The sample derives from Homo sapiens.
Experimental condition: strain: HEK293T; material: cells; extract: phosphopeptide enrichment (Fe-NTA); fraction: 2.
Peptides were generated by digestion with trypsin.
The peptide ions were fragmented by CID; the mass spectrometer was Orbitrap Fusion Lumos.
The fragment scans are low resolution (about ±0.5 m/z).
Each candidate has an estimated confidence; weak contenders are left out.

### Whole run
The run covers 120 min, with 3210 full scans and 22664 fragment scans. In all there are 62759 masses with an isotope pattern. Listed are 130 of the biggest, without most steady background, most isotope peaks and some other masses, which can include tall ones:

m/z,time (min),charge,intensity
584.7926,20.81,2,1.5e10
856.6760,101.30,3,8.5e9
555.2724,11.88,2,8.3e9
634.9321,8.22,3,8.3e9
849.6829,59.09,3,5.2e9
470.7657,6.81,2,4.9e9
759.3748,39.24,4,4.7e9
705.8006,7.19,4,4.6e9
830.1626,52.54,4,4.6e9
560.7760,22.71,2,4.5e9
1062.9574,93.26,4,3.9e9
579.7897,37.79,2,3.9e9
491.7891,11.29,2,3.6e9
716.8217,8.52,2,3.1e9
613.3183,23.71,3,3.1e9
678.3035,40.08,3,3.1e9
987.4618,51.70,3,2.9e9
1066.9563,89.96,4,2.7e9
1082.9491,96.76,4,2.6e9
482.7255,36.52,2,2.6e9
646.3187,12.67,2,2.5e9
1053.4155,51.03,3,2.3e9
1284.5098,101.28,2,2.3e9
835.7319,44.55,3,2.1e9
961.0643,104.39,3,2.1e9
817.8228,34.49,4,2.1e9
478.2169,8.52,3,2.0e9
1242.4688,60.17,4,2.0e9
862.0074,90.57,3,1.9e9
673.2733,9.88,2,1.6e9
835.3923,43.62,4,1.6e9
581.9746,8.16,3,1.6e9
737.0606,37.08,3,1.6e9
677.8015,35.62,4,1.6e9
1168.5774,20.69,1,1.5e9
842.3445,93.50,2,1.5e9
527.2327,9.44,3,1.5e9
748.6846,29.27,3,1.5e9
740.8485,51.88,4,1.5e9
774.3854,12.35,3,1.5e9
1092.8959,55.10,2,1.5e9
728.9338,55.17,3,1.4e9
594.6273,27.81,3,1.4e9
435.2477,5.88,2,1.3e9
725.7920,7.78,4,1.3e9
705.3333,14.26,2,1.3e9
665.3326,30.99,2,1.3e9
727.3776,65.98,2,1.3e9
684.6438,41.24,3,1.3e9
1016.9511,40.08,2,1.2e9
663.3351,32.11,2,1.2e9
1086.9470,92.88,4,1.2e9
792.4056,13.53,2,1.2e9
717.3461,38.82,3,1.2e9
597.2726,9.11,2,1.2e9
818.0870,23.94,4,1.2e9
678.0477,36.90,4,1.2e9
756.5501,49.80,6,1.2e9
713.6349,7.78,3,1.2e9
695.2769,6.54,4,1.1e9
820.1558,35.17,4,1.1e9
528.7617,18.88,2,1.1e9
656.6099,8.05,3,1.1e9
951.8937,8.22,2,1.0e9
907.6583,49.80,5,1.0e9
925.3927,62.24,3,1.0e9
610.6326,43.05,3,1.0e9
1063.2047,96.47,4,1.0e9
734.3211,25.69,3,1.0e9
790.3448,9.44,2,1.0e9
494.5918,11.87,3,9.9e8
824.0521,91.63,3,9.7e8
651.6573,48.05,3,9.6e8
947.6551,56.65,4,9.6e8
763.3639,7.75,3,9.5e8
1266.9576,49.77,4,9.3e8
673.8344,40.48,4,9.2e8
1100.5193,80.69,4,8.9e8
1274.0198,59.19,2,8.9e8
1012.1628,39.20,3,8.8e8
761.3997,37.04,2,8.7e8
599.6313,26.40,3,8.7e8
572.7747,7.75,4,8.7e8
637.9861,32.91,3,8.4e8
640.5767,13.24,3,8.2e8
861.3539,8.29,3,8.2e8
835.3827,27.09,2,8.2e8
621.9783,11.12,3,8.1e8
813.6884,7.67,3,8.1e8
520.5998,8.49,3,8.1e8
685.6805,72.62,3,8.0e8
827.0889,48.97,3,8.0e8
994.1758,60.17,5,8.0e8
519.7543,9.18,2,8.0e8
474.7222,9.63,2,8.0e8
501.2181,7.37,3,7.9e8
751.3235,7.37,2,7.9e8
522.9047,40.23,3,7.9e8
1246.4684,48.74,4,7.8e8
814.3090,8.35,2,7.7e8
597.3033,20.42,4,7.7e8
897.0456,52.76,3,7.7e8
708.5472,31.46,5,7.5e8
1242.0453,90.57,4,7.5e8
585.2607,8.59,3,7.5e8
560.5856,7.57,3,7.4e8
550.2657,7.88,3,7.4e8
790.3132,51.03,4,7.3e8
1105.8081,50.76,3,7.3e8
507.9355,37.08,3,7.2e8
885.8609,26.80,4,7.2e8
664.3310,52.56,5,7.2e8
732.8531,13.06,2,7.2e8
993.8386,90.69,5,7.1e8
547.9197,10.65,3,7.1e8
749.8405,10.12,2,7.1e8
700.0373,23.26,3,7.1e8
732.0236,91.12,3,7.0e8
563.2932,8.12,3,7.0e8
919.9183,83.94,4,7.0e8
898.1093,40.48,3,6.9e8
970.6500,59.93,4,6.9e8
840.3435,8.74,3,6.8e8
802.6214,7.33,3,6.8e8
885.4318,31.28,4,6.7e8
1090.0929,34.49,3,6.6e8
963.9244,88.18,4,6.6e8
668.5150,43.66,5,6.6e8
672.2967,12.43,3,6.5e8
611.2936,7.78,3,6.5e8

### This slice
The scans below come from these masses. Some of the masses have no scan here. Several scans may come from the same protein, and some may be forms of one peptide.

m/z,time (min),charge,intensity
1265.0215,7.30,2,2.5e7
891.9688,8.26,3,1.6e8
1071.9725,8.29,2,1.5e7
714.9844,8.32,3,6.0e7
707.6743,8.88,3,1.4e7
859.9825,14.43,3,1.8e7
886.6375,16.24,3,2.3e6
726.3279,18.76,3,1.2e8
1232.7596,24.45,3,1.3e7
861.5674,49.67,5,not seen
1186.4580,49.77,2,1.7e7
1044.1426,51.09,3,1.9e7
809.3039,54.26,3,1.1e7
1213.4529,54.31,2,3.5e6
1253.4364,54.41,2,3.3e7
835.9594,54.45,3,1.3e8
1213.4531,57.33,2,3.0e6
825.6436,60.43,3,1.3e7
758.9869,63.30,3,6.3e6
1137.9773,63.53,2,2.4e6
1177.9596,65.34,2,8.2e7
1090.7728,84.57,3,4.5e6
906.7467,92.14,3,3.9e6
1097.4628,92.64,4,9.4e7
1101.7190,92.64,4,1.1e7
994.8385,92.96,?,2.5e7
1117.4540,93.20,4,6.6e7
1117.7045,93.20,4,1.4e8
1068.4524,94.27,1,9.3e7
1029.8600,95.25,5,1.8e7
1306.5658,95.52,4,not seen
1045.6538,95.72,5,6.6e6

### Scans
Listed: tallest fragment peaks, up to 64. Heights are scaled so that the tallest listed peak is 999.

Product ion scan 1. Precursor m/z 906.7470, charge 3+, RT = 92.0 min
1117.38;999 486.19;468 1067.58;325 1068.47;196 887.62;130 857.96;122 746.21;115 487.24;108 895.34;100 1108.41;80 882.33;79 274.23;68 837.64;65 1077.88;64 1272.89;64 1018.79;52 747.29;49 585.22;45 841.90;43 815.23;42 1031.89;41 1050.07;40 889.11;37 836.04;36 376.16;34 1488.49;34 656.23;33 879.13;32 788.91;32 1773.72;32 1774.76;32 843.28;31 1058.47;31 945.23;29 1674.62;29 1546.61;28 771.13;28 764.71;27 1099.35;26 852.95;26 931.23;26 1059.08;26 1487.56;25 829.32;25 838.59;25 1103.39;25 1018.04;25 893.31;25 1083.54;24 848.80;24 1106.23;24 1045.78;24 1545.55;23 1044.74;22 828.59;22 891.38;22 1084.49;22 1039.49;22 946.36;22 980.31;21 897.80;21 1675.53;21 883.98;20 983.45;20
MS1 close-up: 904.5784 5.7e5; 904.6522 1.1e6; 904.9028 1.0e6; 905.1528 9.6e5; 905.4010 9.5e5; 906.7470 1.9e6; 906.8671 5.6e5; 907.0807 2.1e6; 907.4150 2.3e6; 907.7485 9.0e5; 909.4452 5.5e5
Fragment ions: 274.23 is y2; 486.19 is y4; 487.24 is y4 13C; 585.22 is y5; 656.23 is y6; 746.21 is b6; 747.29 is b6 13C; 815.23 is b7-H3PO4; 887.62 is b15(2+); 895.34 is b7-H2O; 945.23 is y9; 946.36 is y9 13C; 1031.89 is b18(2+); 1058.47 is b19-H2O(2+); 1067.58 is b19(2+); 1117.38 is b20(2+); 1545.55 is b13; 1546.61 is b13 13C; 1674.62 is b14; 1675.53 is b14 13C; 1773.72 is b15; 1774.76 is b15 13C
Sequences that fit:
- [+229.1629]-GSSDAVS[+79.9663]PDTFTAEVSSDAVPDVR: 0.85
- [+229.1629]-GSSDAVSPDTFT[+79.9663]AEVSSDAVPDVR: 0.05
- [+229.1629]-GSSDAVSPDT[+79.9663]FTAEVSSDAVPDVR: 0.05
Same sequence; the site is what is uncertain.
Source protein: Cell division cycle-associated protein 2 (CDCA2, Q69YH5)

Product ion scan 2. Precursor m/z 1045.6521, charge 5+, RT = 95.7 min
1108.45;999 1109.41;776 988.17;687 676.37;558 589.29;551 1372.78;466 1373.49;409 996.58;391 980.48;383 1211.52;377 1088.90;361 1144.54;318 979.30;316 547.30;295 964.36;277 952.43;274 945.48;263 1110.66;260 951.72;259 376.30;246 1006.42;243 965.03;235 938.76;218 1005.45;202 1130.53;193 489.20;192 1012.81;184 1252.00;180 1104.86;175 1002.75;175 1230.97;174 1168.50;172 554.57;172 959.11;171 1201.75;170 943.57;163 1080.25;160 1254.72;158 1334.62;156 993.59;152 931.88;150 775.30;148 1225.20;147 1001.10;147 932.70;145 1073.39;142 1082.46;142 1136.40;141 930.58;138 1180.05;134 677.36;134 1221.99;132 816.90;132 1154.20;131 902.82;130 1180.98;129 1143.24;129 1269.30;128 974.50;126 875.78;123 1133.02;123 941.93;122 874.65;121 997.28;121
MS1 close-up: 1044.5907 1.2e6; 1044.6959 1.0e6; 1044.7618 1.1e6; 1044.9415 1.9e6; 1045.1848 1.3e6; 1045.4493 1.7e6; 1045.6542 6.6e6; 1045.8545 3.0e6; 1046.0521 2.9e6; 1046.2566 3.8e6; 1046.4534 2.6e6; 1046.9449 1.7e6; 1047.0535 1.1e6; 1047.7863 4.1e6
Fragment ions: 376.30 is y1; 547.30 is y3; 589.29 is b3; 676.37 is y4; 677.36 is y4 13C; 775.30 is y5; 988.17 is y22(3+); 1108.45 is b8; 1109.41 is b8 13C; 1211.52 is y27(3+); 1252.00 is b20(2+); 1334.62 is b10; 1372.78 is y31(3+)
Sequences that fit:
- [+229.1629]-EETPPPVEPEEEEDT[+79.9663]EDAGLDDWEAMAS[+79.9663]DEETEK[+229.1629]VEGNK[+229.1629] via the M+1 peak: 0.45
- [+229.1629]-EETPPPVEPEEEEDT[+79.9663]EDAGLDDWEAMASDEET[+79.9663]EK[+229.1629]VEGNK[+229.1629] via the M+1 peak: 0.35
- [+229.1629]-EETPPPVEPEEEEDTEDAGLDDWEAMAS[+79.9663]DEET[+79.9663]EK[+229.1629]VEGNK[+229.1629] via the M+1 peak: 0.05
Same sequence; the site is what is uncertain.
Source protein: Eukaryotic translation initiation factor 5B (EIF5B, O60841)

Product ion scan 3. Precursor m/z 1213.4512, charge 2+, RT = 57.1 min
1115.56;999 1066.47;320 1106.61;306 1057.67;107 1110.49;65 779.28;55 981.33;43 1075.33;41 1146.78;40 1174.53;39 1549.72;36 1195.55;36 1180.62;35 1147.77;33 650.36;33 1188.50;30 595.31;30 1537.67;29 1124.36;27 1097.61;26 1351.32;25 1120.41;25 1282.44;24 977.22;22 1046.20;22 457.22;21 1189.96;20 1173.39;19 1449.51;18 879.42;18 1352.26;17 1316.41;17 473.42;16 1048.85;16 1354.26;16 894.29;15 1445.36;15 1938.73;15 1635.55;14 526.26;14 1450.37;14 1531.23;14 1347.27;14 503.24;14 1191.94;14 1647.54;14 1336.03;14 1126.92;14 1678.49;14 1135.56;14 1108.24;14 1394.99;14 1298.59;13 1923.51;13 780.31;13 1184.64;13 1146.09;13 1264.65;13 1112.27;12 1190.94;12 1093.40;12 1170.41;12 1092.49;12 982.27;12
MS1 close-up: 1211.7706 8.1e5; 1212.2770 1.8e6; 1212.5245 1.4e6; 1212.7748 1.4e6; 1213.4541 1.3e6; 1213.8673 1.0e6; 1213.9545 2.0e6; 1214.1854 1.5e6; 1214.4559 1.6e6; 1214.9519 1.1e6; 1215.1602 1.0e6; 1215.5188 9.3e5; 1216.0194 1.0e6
Fragment ions: 457.22 is b2; 503.24 is y4; 526.26 is b3-H3PO4; 650.36 is y5; 779.28 is y6; 780.31 is y6 13C; 879.42 is b6-H3PO4; 894.29 is y7; 977.22 is b6; 981.33 is y8; 982.27 is y8 13C; 1046.20 is b7-H3PO4; 1110.49 is y9; 1282.44 is y11; 1445.36 is b10; 1537.67 is y14-H3PO4; 1678.49 is b13-H3PO4; 1923.51 is b14
Sequences that fit:
- [+229.1629]-INS[+79.9663]S[+79.9663]GES[+79.9663]GDESDEFLQSR: 0.98
Source protein: Eukaryotic translation initiation factor 5B (EIF5B, O60841)

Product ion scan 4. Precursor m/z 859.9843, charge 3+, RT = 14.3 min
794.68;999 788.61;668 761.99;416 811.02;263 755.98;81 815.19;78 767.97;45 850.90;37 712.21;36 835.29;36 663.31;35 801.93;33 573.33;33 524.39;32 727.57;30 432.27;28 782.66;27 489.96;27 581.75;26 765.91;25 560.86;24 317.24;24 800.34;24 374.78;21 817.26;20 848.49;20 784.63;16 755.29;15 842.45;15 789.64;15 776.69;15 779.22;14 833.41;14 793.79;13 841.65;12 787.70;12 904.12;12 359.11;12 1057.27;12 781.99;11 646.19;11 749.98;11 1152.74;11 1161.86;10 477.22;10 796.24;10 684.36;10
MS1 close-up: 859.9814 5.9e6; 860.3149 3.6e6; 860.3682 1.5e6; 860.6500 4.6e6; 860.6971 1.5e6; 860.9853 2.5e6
Fragment ions: 317.24 is y3(2+); 374.78 is y4(2+); 432.27 is y5(2+); 524.39 is y7-H3PO4(2+); 573.33 is y7(2+); 581.75 is y8-H3PO4(2+); 663.31 is y9-H3PO4(2+); 712.21 is y9(2+); 767.97 is y10-H2O(2+); 811.02 is y11-H3PO4(2+)
Sequences that fit:
- [+229.1629]-EMS[+79.9663]SDS[+79.9663]EYDS[+79.9663]DDDRTK[+229.1629]: 0.50
- [+229.1629]-EMSS[+79.9663]DS[+79.9663]EYDS[+79.9663]DDDRTK[+229.1629]: 0.35
- [+229.1629]-EMS[+79.9663]S[+79.9663]DSEYDS[+79.9663]DDDRTK[+229.1629]: 0.10
Same sequence; the site is what is uncertain.
Source protein: Eukaryotic translation initiation factor 5B (EIF5B, O60841)

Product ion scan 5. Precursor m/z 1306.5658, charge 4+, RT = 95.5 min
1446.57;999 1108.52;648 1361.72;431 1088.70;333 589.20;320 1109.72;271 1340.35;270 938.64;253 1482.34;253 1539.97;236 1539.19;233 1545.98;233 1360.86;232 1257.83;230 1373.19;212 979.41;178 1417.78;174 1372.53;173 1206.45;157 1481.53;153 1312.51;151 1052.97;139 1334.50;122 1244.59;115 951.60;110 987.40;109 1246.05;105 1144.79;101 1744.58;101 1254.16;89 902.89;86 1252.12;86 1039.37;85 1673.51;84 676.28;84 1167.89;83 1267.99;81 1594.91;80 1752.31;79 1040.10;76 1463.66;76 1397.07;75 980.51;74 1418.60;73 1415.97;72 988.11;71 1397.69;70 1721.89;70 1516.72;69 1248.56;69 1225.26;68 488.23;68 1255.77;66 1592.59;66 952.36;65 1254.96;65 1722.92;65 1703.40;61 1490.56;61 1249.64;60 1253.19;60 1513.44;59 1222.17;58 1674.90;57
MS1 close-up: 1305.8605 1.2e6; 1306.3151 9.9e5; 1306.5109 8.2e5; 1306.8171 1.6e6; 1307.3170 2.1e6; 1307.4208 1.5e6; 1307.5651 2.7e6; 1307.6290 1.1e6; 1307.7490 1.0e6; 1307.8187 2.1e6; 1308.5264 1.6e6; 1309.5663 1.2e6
Fragment ions: 488.23 is b2; 589.20 is b3; 676.28 is y4; 902.89 is y12-H3PO4(2+); 938.64 is y13-H3PO4(2+); 979.41 is b7; 980.51 is b7 13C; 987.40 is y13(2+); 1039.37 is y15-H3PO4(2+); 1052.97 is y14(2+); 1088.70 is y15(2+); 1108.52 is b8; 1244.59 is y7-NH3; 1246.05 is y17(2+); 1252.12 is b20(2+); 1254.16 is y28(3+); 1334.50 is b10; 1340.35 is y30(3+); 1360.86 is y19(2+); 1372.53 is y31(3+); 1397.07 is y21-H3PO4(2+); 1417.78 is y20(2+); 1446.57 is y21(2+); 1463.66 is b11; 1481.53 is y22(2+); 1513.44 is y35(3+); 1539.19 is y23(2+); 1592.59 is b12; 1721.89 is b13; 1722.92 is b13 13C; 1744.58 is b28(2+)
Sequences that fit:
- [+229.1629]-EETPPPVEPEEEEDT[+79.9663]EDAGLDDWEAMAS[+79.9663]DEETEK[+229.1629]VEGNK[+229.1629]: 0.65
- [+229.1629]-EETPPPVEPEEEEDT[+79.9663]EDAGLDDWEAMASDEET[+79.9663]EK[+229.1629]VEGNK[+229.1629]: 0.30
Same sequence; the site is what is uncertain.
Source protein: Eukaryotic translation initiation factor 5B (EIF5B, O60841)

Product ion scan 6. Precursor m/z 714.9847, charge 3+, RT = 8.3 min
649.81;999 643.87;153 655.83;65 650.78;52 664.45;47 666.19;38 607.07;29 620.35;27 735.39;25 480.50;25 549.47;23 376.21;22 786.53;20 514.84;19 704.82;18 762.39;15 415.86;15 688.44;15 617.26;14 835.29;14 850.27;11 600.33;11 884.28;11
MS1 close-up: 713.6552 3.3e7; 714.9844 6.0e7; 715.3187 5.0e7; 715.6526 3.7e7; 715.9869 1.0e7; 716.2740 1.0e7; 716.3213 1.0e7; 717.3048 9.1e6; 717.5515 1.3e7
Fragment ions: 376.21 is y1; 480.50 is b4(2+); 620.35 is y3; 655.83 is b7-H3PO4(2+); 735.39 is y4
Sequences that fit:
- [+229.1629]-NK[+229.1629]EES[+79.9663]S[+79.9663]DDEDK[+229.1629]: 0.90
Source protein: Protein DEK (DEK, P35659)

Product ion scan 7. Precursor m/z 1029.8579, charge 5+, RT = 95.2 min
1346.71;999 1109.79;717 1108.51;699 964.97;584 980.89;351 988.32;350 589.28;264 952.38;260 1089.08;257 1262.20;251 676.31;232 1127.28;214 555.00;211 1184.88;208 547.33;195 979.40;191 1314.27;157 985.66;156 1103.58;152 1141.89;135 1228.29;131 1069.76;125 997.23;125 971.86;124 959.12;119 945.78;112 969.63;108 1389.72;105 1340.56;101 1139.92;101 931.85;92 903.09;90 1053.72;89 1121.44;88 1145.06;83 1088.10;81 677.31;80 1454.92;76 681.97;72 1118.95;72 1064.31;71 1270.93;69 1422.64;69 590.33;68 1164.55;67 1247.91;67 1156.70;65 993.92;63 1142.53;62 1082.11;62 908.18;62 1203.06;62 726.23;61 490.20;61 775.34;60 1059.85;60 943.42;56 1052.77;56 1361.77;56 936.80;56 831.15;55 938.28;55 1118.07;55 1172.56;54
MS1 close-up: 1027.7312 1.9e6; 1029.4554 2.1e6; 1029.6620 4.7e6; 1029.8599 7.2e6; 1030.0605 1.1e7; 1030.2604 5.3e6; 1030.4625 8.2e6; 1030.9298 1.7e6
Fragment ions: 490.20 is y2; 547.33 is y3; 555.00 is b8(2+); 589.28 is b3; 590.33 is b3 13C; 676.31 is y4; 677.31 is y4 13C; 681.97 is y8(2+); 775.34 is y5; 903.09 is y12-H3PO4(2+); 945.78 is y20(3+); 969.63 is b15(2+); 979.40 is b7; 988.32 is y22(3+); 1069.76 is y24(3+); 1108.51 is b8; 1184.88 is y27(3+); 1203.06 is b20-H2O(2+)
Sequences that fit:
- [+229.1629]-EETPPPVEPEEEEDTEDAGLDDWEAMAS[+79.9663]DEETEK[+229.1629]VEGNK[+229.1629] via the M+2 peak: 0.80
- [+229.1629]-EETPPPVEPEEEEDTEDAGLDDWEAMASDEET[+79.9663]EK[+229.1629]VEGNK[+229.1629] via the M+2 peak: 0.15
Same sequence; the site is what is uncertain.
Source protein: Eukaryotic translation initiation factor 5B (EIF5B, O60841)

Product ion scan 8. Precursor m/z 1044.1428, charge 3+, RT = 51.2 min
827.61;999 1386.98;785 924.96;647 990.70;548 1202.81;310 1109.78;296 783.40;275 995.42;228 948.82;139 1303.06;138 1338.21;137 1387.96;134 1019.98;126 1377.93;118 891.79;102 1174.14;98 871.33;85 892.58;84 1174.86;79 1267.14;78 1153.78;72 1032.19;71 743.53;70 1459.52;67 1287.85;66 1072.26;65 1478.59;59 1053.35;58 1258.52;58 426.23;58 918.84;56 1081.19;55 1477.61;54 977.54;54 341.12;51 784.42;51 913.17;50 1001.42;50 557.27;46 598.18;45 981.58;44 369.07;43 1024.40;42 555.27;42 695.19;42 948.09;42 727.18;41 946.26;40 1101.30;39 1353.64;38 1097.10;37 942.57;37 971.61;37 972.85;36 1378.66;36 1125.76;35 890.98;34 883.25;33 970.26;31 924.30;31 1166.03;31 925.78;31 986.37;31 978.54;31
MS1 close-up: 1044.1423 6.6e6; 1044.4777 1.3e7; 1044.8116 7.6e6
Fragment ions: 341.12 is b4-H2O; 426.23 is y4; 557.27 is y5; 598.18 is b7; 727.18 is b8; 743.53 is y11(2+); 783.40 is y7; 827.61 is y13(2+); 891.79 is y14(2+); 924.96 is y24(3+); 948.82 is y25(3+); 990.70 is y16(2+); 1032.19 is y17-H3PO4(2+); 1053.35 is b12-H3PO4; 1081.19 is y17(2+); 1109.78 is y18(2+); 1125.76 is b21-H3PO4(2+); 1153.78 is y20-H3PO4(2+); 1174.14 is y19(2+) or b22-H3PO4(2+); 1202.81 is y20(2+); 1267.14 is y21(2+); 1287.85 is b23(2+); 1303.06 is y22(2+); 1338.21 is y23(2+); 1377.93 is y24-H2O(2+); 1386.98 is y24(2+); 1477.61 is b15; 1478.59 is b27(2+)
Sequences that fit:
- [+42.0106]-SASAPAAEGEGT[+79.9663]PTQPASEK[+229.1629]EPEMPGPR: 0.99
Source protein: Protein DEK (DEK, P35659)

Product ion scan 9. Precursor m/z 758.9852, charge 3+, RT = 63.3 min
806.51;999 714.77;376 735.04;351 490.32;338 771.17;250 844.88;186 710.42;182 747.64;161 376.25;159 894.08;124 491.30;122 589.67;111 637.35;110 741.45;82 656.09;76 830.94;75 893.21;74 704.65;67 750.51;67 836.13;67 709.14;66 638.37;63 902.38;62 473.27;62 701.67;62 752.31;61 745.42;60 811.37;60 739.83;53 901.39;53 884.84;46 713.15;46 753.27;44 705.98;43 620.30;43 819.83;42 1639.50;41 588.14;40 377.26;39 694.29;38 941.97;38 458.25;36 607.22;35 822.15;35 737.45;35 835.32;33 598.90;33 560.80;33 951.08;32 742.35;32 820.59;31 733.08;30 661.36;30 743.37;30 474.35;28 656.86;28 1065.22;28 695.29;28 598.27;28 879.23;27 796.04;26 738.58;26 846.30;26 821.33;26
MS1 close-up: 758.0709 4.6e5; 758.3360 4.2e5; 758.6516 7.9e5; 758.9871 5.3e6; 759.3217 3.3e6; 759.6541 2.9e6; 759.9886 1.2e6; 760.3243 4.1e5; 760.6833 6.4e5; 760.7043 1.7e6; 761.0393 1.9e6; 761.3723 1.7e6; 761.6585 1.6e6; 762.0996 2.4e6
Fragment ions: 376.25 is y1; 377.26 is y1 13C; 458.25 is b2; 473.27 is y2-NH3; 490.32 is y2; 491.30 is y2 13C; 589.67 is b8(2+); 637.35 is y3; 771.17 is b12-H3PO4(2+); 819.83 is b12(2+); 821.33 is b5-H2O; 901.39 is b14-H3PO4(2+)
Sequences that fit:
- [+229.1629]-VEMYSGS[+79.9663]DDDDDFNK[+229.1629]: 0.65
- [+229.1629]-VEMYS[+79.9663]GSDDDDDFNK[+229.1629]: 0.35
Same sequence; the site is what is uncertain.
Source protein: Eukaryotic translation initiation factor 5B (EIF5B, O60841)

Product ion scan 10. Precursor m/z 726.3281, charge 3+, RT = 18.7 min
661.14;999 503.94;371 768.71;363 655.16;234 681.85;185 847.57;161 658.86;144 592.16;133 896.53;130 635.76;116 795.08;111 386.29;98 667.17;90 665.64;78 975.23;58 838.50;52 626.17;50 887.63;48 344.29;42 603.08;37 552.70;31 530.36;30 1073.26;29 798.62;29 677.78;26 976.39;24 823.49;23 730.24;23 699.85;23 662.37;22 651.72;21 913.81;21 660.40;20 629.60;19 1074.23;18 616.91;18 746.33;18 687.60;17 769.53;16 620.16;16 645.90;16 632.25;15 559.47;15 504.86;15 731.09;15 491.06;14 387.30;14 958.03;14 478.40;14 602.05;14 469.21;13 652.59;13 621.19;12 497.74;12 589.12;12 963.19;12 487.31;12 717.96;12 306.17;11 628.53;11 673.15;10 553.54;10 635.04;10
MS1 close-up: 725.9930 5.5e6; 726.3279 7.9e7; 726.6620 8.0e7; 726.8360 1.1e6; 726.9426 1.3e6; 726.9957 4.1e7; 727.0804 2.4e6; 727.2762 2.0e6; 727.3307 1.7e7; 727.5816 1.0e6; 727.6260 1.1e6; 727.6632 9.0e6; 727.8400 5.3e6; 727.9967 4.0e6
Fragment ions: 386.29 is b1; 387.30 is b1 13C; 503.94 is b5-H3PO4(2+); 592.16 is b11(3+); 635.76 is b12(3+); 658.86 is b13-H3PO4(3+); 681.85 is b8-H3PO4(2+); 795.08 is b9(2+); 823.49 is b10(2+); 838.50 is b11-H3PO4(2+); 847.57 is y13-H3PO4(2+) or y12(2+); 896.53 is y13(2+); 975.23 is y9-H3PO4; 1073.26 is y9; 1074.23 is y9 13C
Sequences that fit:
- [+229.1629]-RPPK[+229.1629]S[+79.9663]PEEEGQMS[+79.9663]S: 0.60
- [+229.1629]-RPPK[+229.1629]S[+79.9663]PEEEGQMSS[+79.9663]: 0.40
Same sequence; the site is what is uncertain.
Source protein: Serine/arginine-rich splicing factor 8 (SRSF8, Q9BRL6)

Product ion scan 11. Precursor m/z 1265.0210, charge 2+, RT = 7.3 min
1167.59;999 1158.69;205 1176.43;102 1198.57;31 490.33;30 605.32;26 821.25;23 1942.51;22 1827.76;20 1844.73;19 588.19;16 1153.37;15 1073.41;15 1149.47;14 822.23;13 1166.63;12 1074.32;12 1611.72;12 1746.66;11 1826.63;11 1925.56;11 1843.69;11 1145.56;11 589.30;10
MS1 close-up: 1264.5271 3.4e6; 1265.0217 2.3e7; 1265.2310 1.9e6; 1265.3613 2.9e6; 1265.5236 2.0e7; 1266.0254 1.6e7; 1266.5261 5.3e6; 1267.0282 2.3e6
Fragment ions: 490.33 is y2; 605.32 is y3; 821.25 is y5; 822.23 is y5 13C; 1073.41 is b7; 1074.32 is b7 13C; 1826.63 is b14-H3PO4; 1843.69 is y14-H3PO4
Sequences that fit:
- [+229.1629]-RSDVQEES[+79.9663]EGS[+79.9663]DTDDNK[+229.1629]: 0.70
- [+229.1629]-RSDVQEES[+79.9663]EGSDT[+79.9663]DDNK[+229.1629]: 0.05
- [+229.1629]-RSDVQEESEGS[+79.9663]DT[+79.9663]DDNK[+229.1629]: 0.05
Same sequence; the site is what is uncertain.
Source protein: Tyrosine-protein kinase BAZ1B (BAZ1B, Q9UIG0), if the peptide is right

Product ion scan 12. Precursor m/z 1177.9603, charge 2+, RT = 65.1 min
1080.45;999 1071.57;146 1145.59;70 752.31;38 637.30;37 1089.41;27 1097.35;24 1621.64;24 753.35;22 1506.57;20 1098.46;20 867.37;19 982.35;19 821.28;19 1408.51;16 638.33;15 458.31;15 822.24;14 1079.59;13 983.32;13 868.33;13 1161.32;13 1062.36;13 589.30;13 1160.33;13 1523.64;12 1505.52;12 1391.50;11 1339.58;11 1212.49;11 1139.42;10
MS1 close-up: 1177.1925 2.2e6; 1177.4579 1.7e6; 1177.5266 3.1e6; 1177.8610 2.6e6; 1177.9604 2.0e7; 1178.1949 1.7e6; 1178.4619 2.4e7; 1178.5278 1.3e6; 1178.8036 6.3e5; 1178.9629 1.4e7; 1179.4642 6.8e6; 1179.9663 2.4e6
Fragment ions: 589.30 is b3; 637.30 is y3; 638.33 is y3 13C; 821.28 is b5-H3PO4; 867.37 is y5; 868.33 is y5 13C; 982.35 is y6; 983.32 is y6 13C; 1080.45 is y7-NH3; 1097.35 is y7; 1098.46 is y7 13C; 1160.33 is b8-H3PO4
Sequences that fit:
- [+229.1629]-VEMYS[+79.9663]GS[+79.9663]DDDDDFNK[+229.1629]: 0.65
- [+229.1629]-VEMY[+79.9663]S[+79.9663]GSDDDDDFNK[+229.1629]: 0.20
- [+229.1629]-VEMY[+79.9663]SGS[+79.9663]DDDDDFNK[+229.1629]: 0.15
Same sequence; the site is what is uncertain.
Source protein: Eukaryotic translation initiation factor 5B (EIF5B, O60841)

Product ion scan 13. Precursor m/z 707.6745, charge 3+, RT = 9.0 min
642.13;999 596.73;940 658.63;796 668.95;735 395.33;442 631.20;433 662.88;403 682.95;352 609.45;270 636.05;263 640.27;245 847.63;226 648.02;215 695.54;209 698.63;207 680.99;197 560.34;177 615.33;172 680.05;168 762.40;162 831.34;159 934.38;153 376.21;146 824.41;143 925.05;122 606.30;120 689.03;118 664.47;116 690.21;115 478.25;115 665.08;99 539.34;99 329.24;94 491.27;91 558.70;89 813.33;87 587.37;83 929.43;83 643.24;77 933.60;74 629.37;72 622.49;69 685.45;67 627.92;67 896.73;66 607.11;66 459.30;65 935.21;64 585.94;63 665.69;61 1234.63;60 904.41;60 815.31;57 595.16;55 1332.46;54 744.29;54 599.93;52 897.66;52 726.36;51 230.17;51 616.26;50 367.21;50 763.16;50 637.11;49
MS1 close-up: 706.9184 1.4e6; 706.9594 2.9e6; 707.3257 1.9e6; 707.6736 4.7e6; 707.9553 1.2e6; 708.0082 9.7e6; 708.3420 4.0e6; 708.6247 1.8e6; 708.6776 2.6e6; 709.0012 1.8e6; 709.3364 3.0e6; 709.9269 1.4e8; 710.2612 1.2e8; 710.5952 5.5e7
Fragment ions: 376.21 is y1; 395.33 is b3(2+); 459.30 is b5(2+); 491.27 is y2; 539.34 is b6(2+); 560.34 is y3-H2O; 587.37 is b1; 596.73 is b7(2+); 629.37 is y9-H2O(2+); 631.20 is b8-H3PO4(2+); 680.05 is b9-H3PO4(2+); 744.29 is y5-H2O; 762.40 is y5; 824.41 is b12-H3PO4(2+); 929.43 is y6; 1234.63 is y10-H3PO4; 1332.46 is y10
Sequences that fit:
- [+229.1629]-K[+229.1629]SDGAC[+57.0215]DS[+79.9663]PSSDK[+229.1629]: 0.95
Source protein: Tyrosine-protein kinase BAZ1B (BAZ1B, Q9UIG0)

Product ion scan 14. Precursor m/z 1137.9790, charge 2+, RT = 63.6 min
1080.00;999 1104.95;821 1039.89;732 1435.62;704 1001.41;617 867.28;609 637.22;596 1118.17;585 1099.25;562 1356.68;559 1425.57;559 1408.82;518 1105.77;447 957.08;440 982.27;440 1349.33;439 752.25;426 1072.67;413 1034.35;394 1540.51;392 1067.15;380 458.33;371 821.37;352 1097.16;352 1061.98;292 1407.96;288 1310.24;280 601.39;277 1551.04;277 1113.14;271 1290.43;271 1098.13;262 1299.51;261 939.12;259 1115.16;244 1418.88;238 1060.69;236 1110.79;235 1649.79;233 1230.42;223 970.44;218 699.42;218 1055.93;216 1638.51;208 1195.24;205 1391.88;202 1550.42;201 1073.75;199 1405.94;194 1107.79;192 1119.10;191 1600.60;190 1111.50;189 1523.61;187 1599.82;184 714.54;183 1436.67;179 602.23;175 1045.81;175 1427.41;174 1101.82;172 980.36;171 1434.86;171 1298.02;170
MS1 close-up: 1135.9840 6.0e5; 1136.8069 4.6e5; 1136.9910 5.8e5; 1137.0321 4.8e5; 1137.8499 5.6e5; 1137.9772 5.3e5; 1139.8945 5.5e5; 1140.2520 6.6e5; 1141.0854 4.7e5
Fragment ions: 458.33 is b2; 637.22 is y3; 752.25 is y4 or b4; 821.37 is b5-H3PO4; 867.28 is y5; 982.27 is y6; 1097.16 is y7; 1098.13 is y7 13C; 1195.24 is b9-H3PO4 or y8-NH3; 1299.51 is y9; 1310.24 is b10-H3PO4; 1356.68 is y10; 1425.57 is y11-H3PO4 or b11-H3PO4; 1523.61 is y11 or b11; 1540.51 is b12-H3PO4; 1638.51 is b12
Sequences that fit:
- [+229.1629]-VEMYS[+79.9663]GSDDDDDFNK[+229.1629]: 0.90
- [+229.1629]-VEMYSGS[+79.9663]DDDDDFNK[+229.1629]: 0.05
Same sequence; the site is what is uncertain.
Source protein: Eukaryotic translation initiation factor 5B (EIF5B, O60841)

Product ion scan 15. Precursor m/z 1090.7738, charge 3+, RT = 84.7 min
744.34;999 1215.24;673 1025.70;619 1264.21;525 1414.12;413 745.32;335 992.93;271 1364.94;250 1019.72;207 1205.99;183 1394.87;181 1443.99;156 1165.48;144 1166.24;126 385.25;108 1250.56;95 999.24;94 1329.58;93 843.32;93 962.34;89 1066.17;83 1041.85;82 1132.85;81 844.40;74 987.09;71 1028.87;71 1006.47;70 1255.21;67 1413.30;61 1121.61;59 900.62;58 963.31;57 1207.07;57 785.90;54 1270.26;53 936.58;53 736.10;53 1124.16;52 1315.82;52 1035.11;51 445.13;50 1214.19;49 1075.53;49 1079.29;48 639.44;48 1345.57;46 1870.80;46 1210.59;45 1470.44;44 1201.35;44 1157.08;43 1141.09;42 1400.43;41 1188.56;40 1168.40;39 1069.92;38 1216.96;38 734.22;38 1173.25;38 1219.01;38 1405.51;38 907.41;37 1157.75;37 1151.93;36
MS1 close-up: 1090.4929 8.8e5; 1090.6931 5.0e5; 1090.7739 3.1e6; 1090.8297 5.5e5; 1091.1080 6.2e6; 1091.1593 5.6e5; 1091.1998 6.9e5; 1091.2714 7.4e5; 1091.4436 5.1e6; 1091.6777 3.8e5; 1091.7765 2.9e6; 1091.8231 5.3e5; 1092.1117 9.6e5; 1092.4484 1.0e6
Fragment ions: no ion series assigned
Sequences that fit: unknown

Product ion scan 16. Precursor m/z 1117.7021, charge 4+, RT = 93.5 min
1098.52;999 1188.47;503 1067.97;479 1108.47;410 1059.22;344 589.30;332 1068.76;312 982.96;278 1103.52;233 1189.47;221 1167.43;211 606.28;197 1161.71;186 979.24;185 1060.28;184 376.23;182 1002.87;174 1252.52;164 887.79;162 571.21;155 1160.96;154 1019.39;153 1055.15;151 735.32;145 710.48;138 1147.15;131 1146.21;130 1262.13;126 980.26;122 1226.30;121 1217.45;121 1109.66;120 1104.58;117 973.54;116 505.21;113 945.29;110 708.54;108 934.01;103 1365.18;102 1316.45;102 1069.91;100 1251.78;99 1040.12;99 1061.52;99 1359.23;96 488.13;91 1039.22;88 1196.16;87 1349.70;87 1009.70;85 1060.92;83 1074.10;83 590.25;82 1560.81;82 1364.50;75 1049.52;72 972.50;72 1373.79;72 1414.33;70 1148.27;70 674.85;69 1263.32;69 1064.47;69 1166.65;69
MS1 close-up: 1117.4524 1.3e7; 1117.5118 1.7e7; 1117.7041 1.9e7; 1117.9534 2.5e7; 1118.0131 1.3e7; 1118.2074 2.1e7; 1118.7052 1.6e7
Fragment ions: 376.23 is y1; 488.13 is b2; 505.21 is y2; 571.21 is b3-H3PO4; 589.30 is y3-NH3; 590.25 is y3-NH3 13C; 606.28 is y3; 674.85 is y9(2+); 735.32 is y4; 934.01 is y14-H3PO4(2+); 982.96 is y14(2+); 1067.97 is y16(2+); 1103.52 is y17(2+); 1160.96 is y18(2+); 1167.43 is b18(2+); 1188.47 is b8; 1189.47 is b8 13C; 1217.45 is y8; 1252.52 is b20(2+)
Sequences that fit:
- [+229.1629]-EET[+79.9663]PPPVEPEEEEDTEDAGLDDWEAMAS[+79.9663]DEETEK[+229.1629] via the M+1 peak: 0.75
- [+229.1629]-EETPPPVEPEEEEDT[+79.9663]EDAGLDDWEAMAS[+79.9663]DEETEK[+229.1629] via the M+1 peak: 0.20
Same sequence; the site is what is uncertain.
Source protein: Eukaryotic translation initiation factor 5B (EIF5B, O60841)

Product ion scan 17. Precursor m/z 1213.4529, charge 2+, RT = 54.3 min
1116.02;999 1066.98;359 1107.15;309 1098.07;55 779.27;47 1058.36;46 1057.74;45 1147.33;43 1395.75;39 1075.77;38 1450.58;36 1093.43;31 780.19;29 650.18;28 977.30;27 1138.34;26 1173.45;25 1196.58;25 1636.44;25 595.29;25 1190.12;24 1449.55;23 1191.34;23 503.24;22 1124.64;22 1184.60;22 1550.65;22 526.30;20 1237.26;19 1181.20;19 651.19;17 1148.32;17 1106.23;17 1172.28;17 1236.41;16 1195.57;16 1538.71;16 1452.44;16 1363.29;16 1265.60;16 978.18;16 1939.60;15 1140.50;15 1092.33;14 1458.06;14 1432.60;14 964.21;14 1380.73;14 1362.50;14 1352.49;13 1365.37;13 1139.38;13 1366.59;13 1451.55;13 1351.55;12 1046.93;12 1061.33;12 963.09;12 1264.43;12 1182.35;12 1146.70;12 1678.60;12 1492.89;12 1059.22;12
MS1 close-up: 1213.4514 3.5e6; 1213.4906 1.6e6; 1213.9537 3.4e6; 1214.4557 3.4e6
The same precursor as scan 3, but 3 min earlier. A modification may sit on another residue here, which would move the fragments between the two sites. The peaks in common include that scan's b6, y4, y5 and y6.
Fragment ions: 503.24 is y4; 526.30 is b3-H3PO4; 650.18 is y5; 779.27 is y6; 780.19 is y6 13C; 977.30 is b6; 978.18 is b6 13C; 1092.33 is y9-H3PO4; 1093.43 is a8; 1138.34 is b9-H3PO4; 1139.38 is b9-H3PO4 13C; 1173.45 is y9-NH3; 1264.43 is y11-H3PO4; 1351.55 is y12-H3PO4; 1352.49 is y12-H3PO4 13C; 1449.55 is y12; 1678.60 is b13-H3PO4
Sequences that fit:
- [+229.1629]-INS[+79.9663]S[+79.9663]GESGDES[+79.9663]DEFLQSR: 0.85
Source protein: Eukaryotic translation initiation factor 5B (EIF5B, O60841)

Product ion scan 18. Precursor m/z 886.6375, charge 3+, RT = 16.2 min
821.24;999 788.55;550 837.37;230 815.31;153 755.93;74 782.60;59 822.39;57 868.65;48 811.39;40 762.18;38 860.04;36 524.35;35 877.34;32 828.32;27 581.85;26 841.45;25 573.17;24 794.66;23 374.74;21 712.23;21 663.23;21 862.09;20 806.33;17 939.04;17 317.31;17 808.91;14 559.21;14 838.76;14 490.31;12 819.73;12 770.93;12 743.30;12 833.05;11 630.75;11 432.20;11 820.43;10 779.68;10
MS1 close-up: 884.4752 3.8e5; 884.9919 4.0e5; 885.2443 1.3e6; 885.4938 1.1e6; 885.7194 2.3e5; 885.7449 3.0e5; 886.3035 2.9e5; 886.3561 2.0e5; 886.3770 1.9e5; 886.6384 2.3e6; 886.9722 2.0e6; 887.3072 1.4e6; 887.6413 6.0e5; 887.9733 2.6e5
Fragment ions: 374.74 is y4(2+); 524.35 is y7-H3PO4(2+); 573.17 is y7(2+); 581.85 is y8-H3PO4(2+); 663.23 is y9-H3PO4(2+); 712.23 is y9(2+); 811.39 is y11-H3PO4(2+); 841.45 is b5-H3PO4
Sequences that fit:
- [+229.1629]-EMS[+79.9663]S[+79.9663]DS[+79.9663]EYDS[+79.9663]DDDRTK[+229.1629]: 0.85
Source protein: Eukaryotic translation initiation factor 5B (EIF5B, O60841)

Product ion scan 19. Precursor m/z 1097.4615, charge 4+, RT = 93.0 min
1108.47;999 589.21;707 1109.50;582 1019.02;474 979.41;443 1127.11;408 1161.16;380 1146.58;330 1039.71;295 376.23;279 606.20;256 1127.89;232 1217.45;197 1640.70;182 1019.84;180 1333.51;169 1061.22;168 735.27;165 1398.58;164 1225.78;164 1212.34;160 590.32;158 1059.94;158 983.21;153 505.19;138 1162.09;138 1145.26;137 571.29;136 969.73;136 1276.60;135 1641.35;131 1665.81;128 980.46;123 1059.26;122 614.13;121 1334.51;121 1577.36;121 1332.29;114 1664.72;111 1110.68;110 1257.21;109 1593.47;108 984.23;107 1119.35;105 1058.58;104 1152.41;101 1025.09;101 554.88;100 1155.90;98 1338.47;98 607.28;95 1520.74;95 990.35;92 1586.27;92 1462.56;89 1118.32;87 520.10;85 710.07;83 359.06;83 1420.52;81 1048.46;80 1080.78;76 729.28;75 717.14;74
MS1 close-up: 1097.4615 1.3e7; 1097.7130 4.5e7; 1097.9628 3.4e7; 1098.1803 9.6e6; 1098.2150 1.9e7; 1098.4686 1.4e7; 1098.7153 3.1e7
Fragment ions: 359.06 is b1; 376.23 is y1; 505.19 is y2; 554.88 is b8(2+); 571.29 is b3-H2O; 589.21 is b3; 590.32 is b3 13C; 606.20 is y3; 607.28 is y3 13C; 717.14 is y4-H2O; 735.27 is y4; 979.41 is y6 or b7; 1019.02 is y16-H3PO4(2+); 1048.46 is y7-H3PO4; 1108.47 is b8; 1109.50 is b8 13C; 1119.35 is y8-H3PO4; 1127.11 is b18(2+); 1146.58 is b19-H2O(2+) or y7; 1155.90 is b19(2+); 1161.16 is y18(2+); 1217.45 is y8; 1225.78 is y19(2+); 1333.51 is y21(2+); 1420.52 is b23(2+); 1462.56 is y23(2+)
Sequences that fit:
- [+229.1629]-EETPPPVEPEEEEDTEDAGLDDWEAMAS[+79.9663]DEETEK[+229.1629]: 0.90
- [+229.1629]-EETPPPVEPEEEEDTEDAGLDDWEAMASDEET[+79.9663]EK[+229.1629]: 0.05
Same sequence; the site is what is uncertain.
Source protein: Eukaryotic translation initiation factor 5B (EIF5B, O60841)

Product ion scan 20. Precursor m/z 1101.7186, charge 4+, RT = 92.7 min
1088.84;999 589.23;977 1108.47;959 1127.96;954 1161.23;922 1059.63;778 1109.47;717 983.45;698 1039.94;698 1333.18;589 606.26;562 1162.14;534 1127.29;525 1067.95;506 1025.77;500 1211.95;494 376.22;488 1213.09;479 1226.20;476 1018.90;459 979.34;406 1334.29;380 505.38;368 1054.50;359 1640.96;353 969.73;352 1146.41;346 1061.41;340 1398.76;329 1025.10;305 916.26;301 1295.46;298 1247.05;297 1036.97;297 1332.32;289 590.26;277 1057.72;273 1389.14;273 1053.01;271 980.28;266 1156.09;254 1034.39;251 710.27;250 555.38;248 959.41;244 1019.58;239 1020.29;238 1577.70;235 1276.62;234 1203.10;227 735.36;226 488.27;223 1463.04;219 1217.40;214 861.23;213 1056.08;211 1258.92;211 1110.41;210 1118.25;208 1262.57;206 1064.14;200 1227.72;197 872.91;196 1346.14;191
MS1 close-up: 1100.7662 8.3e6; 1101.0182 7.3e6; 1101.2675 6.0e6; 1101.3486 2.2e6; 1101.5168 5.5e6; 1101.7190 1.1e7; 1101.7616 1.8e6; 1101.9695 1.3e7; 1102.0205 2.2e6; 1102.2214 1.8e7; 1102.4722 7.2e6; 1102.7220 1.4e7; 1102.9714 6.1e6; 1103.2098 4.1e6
Fragment ions: 376.22 is y1; 488.27 is b2 or y2-NH3; 505.38 is y2; 589.23 is b3; 590.26 is b3 13C; 606.26 is y3; 735.36 is y4; 979.34 is y6; 980.28 is y6 13C; 1108.47 is b8; 1109.47 is b8 13C; 1127.29 is b18(2+); 1146.41 is y7; 1203.10 is b20-H2O(2+); 1211.95 is b20(2+); 1217.40 is y8
Sequences that fit:
- [+229.1629]-EETPPPVEPEEEEDTEDAGLDDWEAM[+15.9949]AS[+79.9663]DEETEK[+229.1629] via the M+1 peak: 0.75
- [+229.1629]-EETPPPVEPEEEEDTEDAGLDDW[+15.9949]EAMAS[+79.9663]DEETEK[+229.1629] via the M+1 peak: 0.10
Same sequence; the site is what is uncertain.
Source protein: Eukaryotic translation initiation factor 5B (EIF5B, O60841)

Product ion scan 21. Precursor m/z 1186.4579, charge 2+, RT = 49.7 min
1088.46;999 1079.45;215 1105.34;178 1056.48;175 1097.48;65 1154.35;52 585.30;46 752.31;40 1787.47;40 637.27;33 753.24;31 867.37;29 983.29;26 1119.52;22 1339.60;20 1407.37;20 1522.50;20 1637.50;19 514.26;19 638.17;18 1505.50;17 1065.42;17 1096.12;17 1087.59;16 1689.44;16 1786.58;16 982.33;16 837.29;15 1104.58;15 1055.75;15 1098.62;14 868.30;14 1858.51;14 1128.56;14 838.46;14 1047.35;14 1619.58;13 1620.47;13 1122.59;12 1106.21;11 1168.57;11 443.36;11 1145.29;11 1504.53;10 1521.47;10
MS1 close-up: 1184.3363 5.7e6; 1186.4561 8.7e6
Fragment ions: 637.27 is y3; 638.17 is y3 13C; 752.31 is y4; 837.29 is b5-H3PO4; 867.37 is y5; 868.30 is y5 13C; 1079.45 is y7-H2O; 1097.48 is y7; 1098.62 is y7 13C; 1505.50 is y11-H3PO4; 1521.47 is b11-H3PO4
Sequences that fit:
- [+229.1629]-VEM[+15.9949]YS[+79.9663]GS[+79.9663]DDDDDFNK[+229.1629] via the M+1 peak: 0.85
Source protein: Eukaryotic translation initiation factor 5B (EIF5B, O60841)

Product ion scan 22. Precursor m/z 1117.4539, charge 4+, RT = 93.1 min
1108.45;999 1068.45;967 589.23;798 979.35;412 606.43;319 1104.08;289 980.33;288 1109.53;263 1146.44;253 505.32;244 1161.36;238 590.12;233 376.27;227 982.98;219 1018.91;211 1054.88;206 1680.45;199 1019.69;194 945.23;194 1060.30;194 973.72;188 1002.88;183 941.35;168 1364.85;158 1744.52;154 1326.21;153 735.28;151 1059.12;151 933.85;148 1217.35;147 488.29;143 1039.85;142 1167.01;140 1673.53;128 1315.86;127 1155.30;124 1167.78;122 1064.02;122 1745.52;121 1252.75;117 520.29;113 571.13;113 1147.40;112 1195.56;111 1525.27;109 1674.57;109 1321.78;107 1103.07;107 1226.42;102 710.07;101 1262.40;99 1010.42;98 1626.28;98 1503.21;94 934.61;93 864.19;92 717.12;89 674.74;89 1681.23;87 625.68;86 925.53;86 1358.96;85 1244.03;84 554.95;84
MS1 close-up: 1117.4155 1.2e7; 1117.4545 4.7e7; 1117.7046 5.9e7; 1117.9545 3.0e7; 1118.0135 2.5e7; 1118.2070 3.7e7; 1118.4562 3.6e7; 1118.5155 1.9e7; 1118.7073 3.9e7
Against scan 19, this peptide measures about 79.97 Da heavier. The peaks in common include that scan's b3, b8, y1, y2, y3, y4, y8 and y18(2+). Shifted by that mass, divided by the ion's charge: that scan's b18(2+) to 1167.01, b19(2+) to 1195.56.
Fragment ions: 376.27 is y1; 488.29 is b2 or y2-NH3; 505.32 is y2; 589.23 is b3; 590.12 is b3 13C; 606.43 is y3; 674.74 is y9(2+); 735.28 is y4; 864.19 is y5; 925.53 is y13(2+); 979.35 is y6; 980.33 is y6 13C; 982.98 is y14(2+); 1018.91 is y16-H3PO4(2+); 1108.45 is b8; 1109.53 is b8 13C; 1146.44 is y7; 1147.40 is y7 13C; 1161.36 is y18(2+); 1167.01 is b18(2+); 1195.56 is b19(2+); 1217.35 is y8; 1315.86 is y20(2+); 1680.45 is y26(2+); 1744.52 is y27(2+) or b28(2+)
Sequences that fit:
- [+229.1629]-EETPPPVEPEEEEDT[+79.9663]EDAGLDDWEAMAS[+79.9663]DEETEK[+229.1629]: 0.95
Source protein: Eukaryotic translation initiation factor 5B (EIF5B, O60841)

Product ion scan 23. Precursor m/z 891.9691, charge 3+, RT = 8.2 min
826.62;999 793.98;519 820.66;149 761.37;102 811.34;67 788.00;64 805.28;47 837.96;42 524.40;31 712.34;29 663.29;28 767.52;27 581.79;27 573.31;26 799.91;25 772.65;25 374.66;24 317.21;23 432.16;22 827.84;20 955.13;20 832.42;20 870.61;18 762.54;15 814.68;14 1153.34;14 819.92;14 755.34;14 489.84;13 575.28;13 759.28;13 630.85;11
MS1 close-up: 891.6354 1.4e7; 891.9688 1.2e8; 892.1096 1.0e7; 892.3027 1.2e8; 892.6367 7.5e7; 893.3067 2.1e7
Compared with scan 18, this peptide measures about 15.99 Da heavier. Recurring here: that scan's y4(2+), y7(2+) and y9(2+).
Fragment ions: 317.21 is y3(2+); 374.66 is y4(2+); 432.16 is y5(2+); 524.40 is y7-H3PO4(2+); 573.31 is y7(2+); 575.28 is b3-H3PO4; 581.79 is y8-H3PO4(2+); 663.29 is y9-H3PO4(2+); 712.34 is y9(2+); 772.65 is y15(3+); 799.91 is b10-H3PO4(2+); 811.34 is y11-H3PO4(2+); 1153.34 is b7-H3PO4
Sequences that fit:
- [+229.1629]-EM[+15.9949]S[+79.9663]S[+79.9663]DS[+79.9663]EYDS[+79.9663]DDDRTK[+229.1629]: 0.85
Source protein: Eukaryotic translation initiation factor 5B (EIF5B, O60841)

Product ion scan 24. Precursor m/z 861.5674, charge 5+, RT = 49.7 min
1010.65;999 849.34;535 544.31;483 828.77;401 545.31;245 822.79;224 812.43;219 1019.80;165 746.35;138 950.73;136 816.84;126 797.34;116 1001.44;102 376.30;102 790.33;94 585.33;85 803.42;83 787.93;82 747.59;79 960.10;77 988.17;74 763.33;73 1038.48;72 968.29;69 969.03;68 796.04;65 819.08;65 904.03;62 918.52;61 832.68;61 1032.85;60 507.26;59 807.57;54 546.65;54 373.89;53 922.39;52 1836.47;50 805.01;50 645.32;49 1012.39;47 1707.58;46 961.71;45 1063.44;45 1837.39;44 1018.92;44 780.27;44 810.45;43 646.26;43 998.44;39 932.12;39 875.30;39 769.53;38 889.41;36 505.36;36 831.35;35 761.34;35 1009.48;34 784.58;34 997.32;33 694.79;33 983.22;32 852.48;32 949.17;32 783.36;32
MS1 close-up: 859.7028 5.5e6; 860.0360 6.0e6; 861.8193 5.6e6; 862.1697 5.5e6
Fragment ions: 376.30 is y1; 505.36 is y2; 585.33 is b3; 790.33 is b12-H3PO4(2+) or y15(3+); 819.08 is y9(2+); 852.48 is b6-H2O; 904.03 is b13(2+); 998.44 is y12(2+); 1032.85 is b15(2+)
Sequences that fit:
- [+229.1629]-EPEMPGPREES[+79.9663]EEEEDEDDEEEEEEEK[+229.1629]EK[+229.1629]: 0.90
Source protein: Protein DEK (DEK, P35659)

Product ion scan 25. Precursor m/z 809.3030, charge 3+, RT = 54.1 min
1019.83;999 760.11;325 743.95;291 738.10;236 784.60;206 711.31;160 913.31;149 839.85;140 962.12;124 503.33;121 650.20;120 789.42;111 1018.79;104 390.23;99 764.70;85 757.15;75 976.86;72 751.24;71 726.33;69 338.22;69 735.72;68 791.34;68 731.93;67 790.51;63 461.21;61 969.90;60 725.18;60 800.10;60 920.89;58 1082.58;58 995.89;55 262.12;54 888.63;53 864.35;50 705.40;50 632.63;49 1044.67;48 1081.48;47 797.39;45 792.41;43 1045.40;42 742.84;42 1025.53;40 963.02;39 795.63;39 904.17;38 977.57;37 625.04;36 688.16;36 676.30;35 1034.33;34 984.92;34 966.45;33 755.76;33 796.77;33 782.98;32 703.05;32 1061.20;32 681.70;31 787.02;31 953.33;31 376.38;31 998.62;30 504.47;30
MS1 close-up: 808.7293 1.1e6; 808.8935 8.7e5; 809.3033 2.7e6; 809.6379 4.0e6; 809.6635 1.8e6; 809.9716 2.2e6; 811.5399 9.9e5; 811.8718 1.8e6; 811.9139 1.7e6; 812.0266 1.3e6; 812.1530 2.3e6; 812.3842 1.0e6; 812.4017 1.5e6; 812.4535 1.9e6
Fragment ions: 262.12 is y2; 390.23 is y3; 503.33 is y4; 504.47 is y4 13C; 650.20 is y5; 676.30 is y12-H3PO4(2+); 791.34 is b4; 792.41 is b4 13C; 839.85 is b13-H3PO4(2+); 913.31 is b14-H3PO4(2+); 962.12 is b14(2+); 966.45 is b7-H3PO4; 969.90 is b15-H3PO4(2+); 1018.79 is b15(2+)
Sequences that fit:
- [+229.1629]-INS[+79.9663]S[+79.9663]GESGDES[+79.9663]DEFLQSR: 0.70
- [+229.1629]-INSS[+79.9663]GES[+79.9663]GDES[+79.9663]DEFLQSR: 0.05
- [+229.1629]-INS[+79.9663]SGES[+79.9663]GDES[+79.9663]DEFLQSR: 0.05
Same sequence; the site is what is uncertain.
Source protein: Eukaryotic translation initiation factor 5B (EIF5B, O60841), if the peptide is right

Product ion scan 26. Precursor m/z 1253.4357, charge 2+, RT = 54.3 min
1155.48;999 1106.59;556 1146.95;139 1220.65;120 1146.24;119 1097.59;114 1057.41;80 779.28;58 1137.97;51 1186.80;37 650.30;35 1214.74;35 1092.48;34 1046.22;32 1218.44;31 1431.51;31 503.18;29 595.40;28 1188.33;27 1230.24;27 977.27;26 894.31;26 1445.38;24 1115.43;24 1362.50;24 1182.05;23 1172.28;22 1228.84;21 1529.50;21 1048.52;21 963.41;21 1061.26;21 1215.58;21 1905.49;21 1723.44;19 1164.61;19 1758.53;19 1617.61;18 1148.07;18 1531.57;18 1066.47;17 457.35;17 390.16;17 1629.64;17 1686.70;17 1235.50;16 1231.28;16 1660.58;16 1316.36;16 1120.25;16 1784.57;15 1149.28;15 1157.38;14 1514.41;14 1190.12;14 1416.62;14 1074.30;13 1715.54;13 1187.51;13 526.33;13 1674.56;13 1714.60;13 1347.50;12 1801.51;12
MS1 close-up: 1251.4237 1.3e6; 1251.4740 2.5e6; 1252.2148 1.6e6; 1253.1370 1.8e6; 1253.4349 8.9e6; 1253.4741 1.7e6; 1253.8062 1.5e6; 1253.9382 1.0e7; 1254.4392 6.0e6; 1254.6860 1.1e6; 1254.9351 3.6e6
Against scan 17, this peptide measures about 79.97 Da heavier. Recurring here: scan 17's b6, y4, y5 and y6. Shifted by that mass: that scan's y12 to 1529.50.
Fragment ions: 390.16 is y3; 503.18 is y4; 526.33 is b3-H3PO4; 650.30 is y5; 779.28 is y6; 894.31 is y7; 963.41 is y8-H3PO4; 977.27 is b6; 1046.22 is b7-H3PO4; 1061.26 is y8; 1092.48 is y9-H3PO4; 1172.28 is y9-H2O; 1218.44 is b9-H3PO4; 1316.36 is b9; 1362.50 is y11; 1431.51 is y12-H3PO4; 1445.38 is b10; 1514.41 is b11-H3PO4; 1529.50 is y12; 1617.61 is y14-H3PO4; 1758.53 is b13-H3PO4; 1784.57 is y15-H3PO4; 1905.49 is b14-H3PO4
Sequences that fit:
- [+229.1629]-INS[+79.9663]S[+79.9663]GES[+79.9663]GDES[+79.9663]DEFLQSR: 0.98
Source protein: Eukaryotic translation initiation factor 5B (EIF5B, O60841)

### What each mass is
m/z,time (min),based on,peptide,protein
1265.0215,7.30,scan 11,[+229.1629]-RSDVQEES[+79.9663]EGS[+79.9663]DTDDNK[+229.1629] (uncertain),"BAZ1B, if the peptide is right"
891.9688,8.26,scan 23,[+229.1629]-EM[+15.9949]S[+79.9663]S[+79.9663]DS[+79.9663]EYDS[+79.9663]DDDRTK[+229.1629],EIF5B
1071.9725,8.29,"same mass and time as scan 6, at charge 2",[+229.1629]-NK[+229.1629]EES[+79.9663]S[+79.9663]DDEDK[+229.1629],DEK
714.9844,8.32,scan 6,[+229.1629]-NK[+229.1629]EES[+79.9663]S[+79.9663]DDEDK[+229.1629],DEK
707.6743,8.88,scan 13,[+229.1629]-K[+229.1629]SDGAC[+57.0215]DS[+79.9663]PSSDK[+229.1629],BAZ1B
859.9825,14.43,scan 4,[+229.1629]-EMS[+79.9663]SDS[+79.9663]EYDS[+79.9663]DDDRTK[+229.1629] (site uncertain),EIF5B
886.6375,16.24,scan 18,[+229.1629]-EMS[+79.9663]S[+79.9663]DS[+79.9663]EYDS[+79.9663]DDDRTK[+229.1629],EIF5B
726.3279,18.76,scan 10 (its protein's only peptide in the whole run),[+229.1629]-RPPK[+229.1629]S[+79.9663]PEEEGQMS[+79.9663]S (site uncertain),SRSF8 (rests on one peptide)
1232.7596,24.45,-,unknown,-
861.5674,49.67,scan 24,[+229.1629]-EPEMPGPREES[+79.9663]EEEEDEDDEEEEEEEK[+229.1629]EK[+229.1629],DEK
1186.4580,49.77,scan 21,[+229.1629]-VEM[+15.9949]YS[+79.9663]GS[+79.9663]DDDDDFNK[+229.1629] via the M+1 peak,EIF5B
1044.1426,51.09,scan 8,[+42.0106]-SASAPAAEGEGT[+79.9663]PTQPASEK[+229.1629]EPEMPGPR,DEK
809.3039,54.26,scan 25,[+229.1629]-INS[+79.9663]S[+79.9663]GESGDES[+79.9663]DEFLQSR (uncertain),"EIF5B, if the peptide is right"
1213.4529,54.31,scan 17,[+229.1629]-INS[+79.9663]S[+79.9663]GESGDES[+79.9663]DEFLQSR,EIF5B
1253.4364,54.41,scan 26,[+229.1629]-INS[+79.9663]S[+79.9663]GES[+79.9663]GDES[+79.9663]DEFLQSR,EIF5B
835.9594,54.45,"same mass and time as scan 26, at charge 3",[+229.1629]-INS[+79.9663]S[+79.9663]GES[+79.9663]GDES[+79.9663]DEFLQSR,EIF5B
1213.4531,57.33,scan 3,[+229.1629]-INS[+79.9663]S[+79.9663]GES[+79.9663]GDESDEFLQSR,EIF5B
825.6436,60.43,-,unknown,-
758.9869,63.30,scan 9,[+229.1629]-VEMYSGS[+79.9663]DDDDDFNK[+229.1629] (site uncertain),EIF5B
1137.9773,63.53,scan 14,[+229.1629]-VEMYS[+79.9663]GSDDDDDFNK[+229.1629] (site uncertain),EIF5B
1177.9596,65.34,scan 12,[+229.1629]-VEMYS[+79.9663]GS[+79.9663]DDDDDFNK[+229.1629] (site uncertain),EIF5B
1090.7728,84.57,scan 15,unknown,-
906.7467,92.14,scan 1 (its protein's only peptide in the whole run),[+229.1629]-GSSDAVS[+79.9663]PDTFTAEVSSDAVPDVR (site uncertain),CDCA2 (rests on one peptide)
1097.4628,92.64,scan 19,[+229.1629]-EETPPPVEPEEEEDTEDAGLDDWEAMAS[+79.9663]DEETEK[+229.1629] (site uncertain),EIF5B
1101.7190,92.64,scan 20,[+229.1629]-EETPPPVEPEEEEDTEDAGLDDWEAM[+15.9949]AS[+79.9663]DEETEK[+229.1629] via the M+1 peak (site uncertain),EIF5B
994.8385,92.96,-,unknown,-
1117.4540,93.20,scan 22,[+229.1629]-EETPPPVEPEEEEDT[+79.9663]EDAGLDDWEAMAS[+79.9663]DEETEK[+229.1629],EIF5B
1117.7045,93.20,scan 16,[+229.1629]-EET[+79.9663]PPPVEPEEEEDTEDAGLDDWEAMAS[+79.9663]DEETEK[+229.1629] via the M+1 peak (site uncertain),EIF5B
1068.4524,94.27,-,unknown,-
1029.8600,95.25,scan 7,[+229.1629]-EETPPPVEPEEEEDTEDAGLDDWEAMAS[+79.9663]DEETEK[+229.1629]VEGNK[+229.1629] via the M+2 peak (site uncertain),EIF5B
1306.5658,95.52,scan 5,[+229.1629]-EETPPPVEPEEEEDT[+79.9663]EDAGLDDWEAMAS[+79.9663]DEETEK[+229.1629]VEGNK[+229.1629] (site uncertain),EIF5B
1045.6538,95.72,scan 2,[+229.1629]-EETPPPVEPEEEEDT[+79.9663]EDAGLDDWEAMAS[+79.9663]DEETEK[+229.1629]VEGNK[+229.1629] via the M+1 peak (site uncertain),EIF5B

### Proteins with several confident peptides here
- Scans 2, 3, 4, 5, 7, 9, 12, 14, 16, 17, 18, 19, 20, 21, 22, 23 and 26: 5 peptides of Eukaryotic translation initiation factor 5B (EIF5B, O60841). These scans cover residues 131-145, 180-197, 484-522 and 586-601 of its 1220 residues. Scan 25 may belong here too.
- Scans 6, 8 and 24: 3 peptides of Protein DEK (DEK, P35659). These scans cover residues 2-50 and 239-249 of its 375 residues.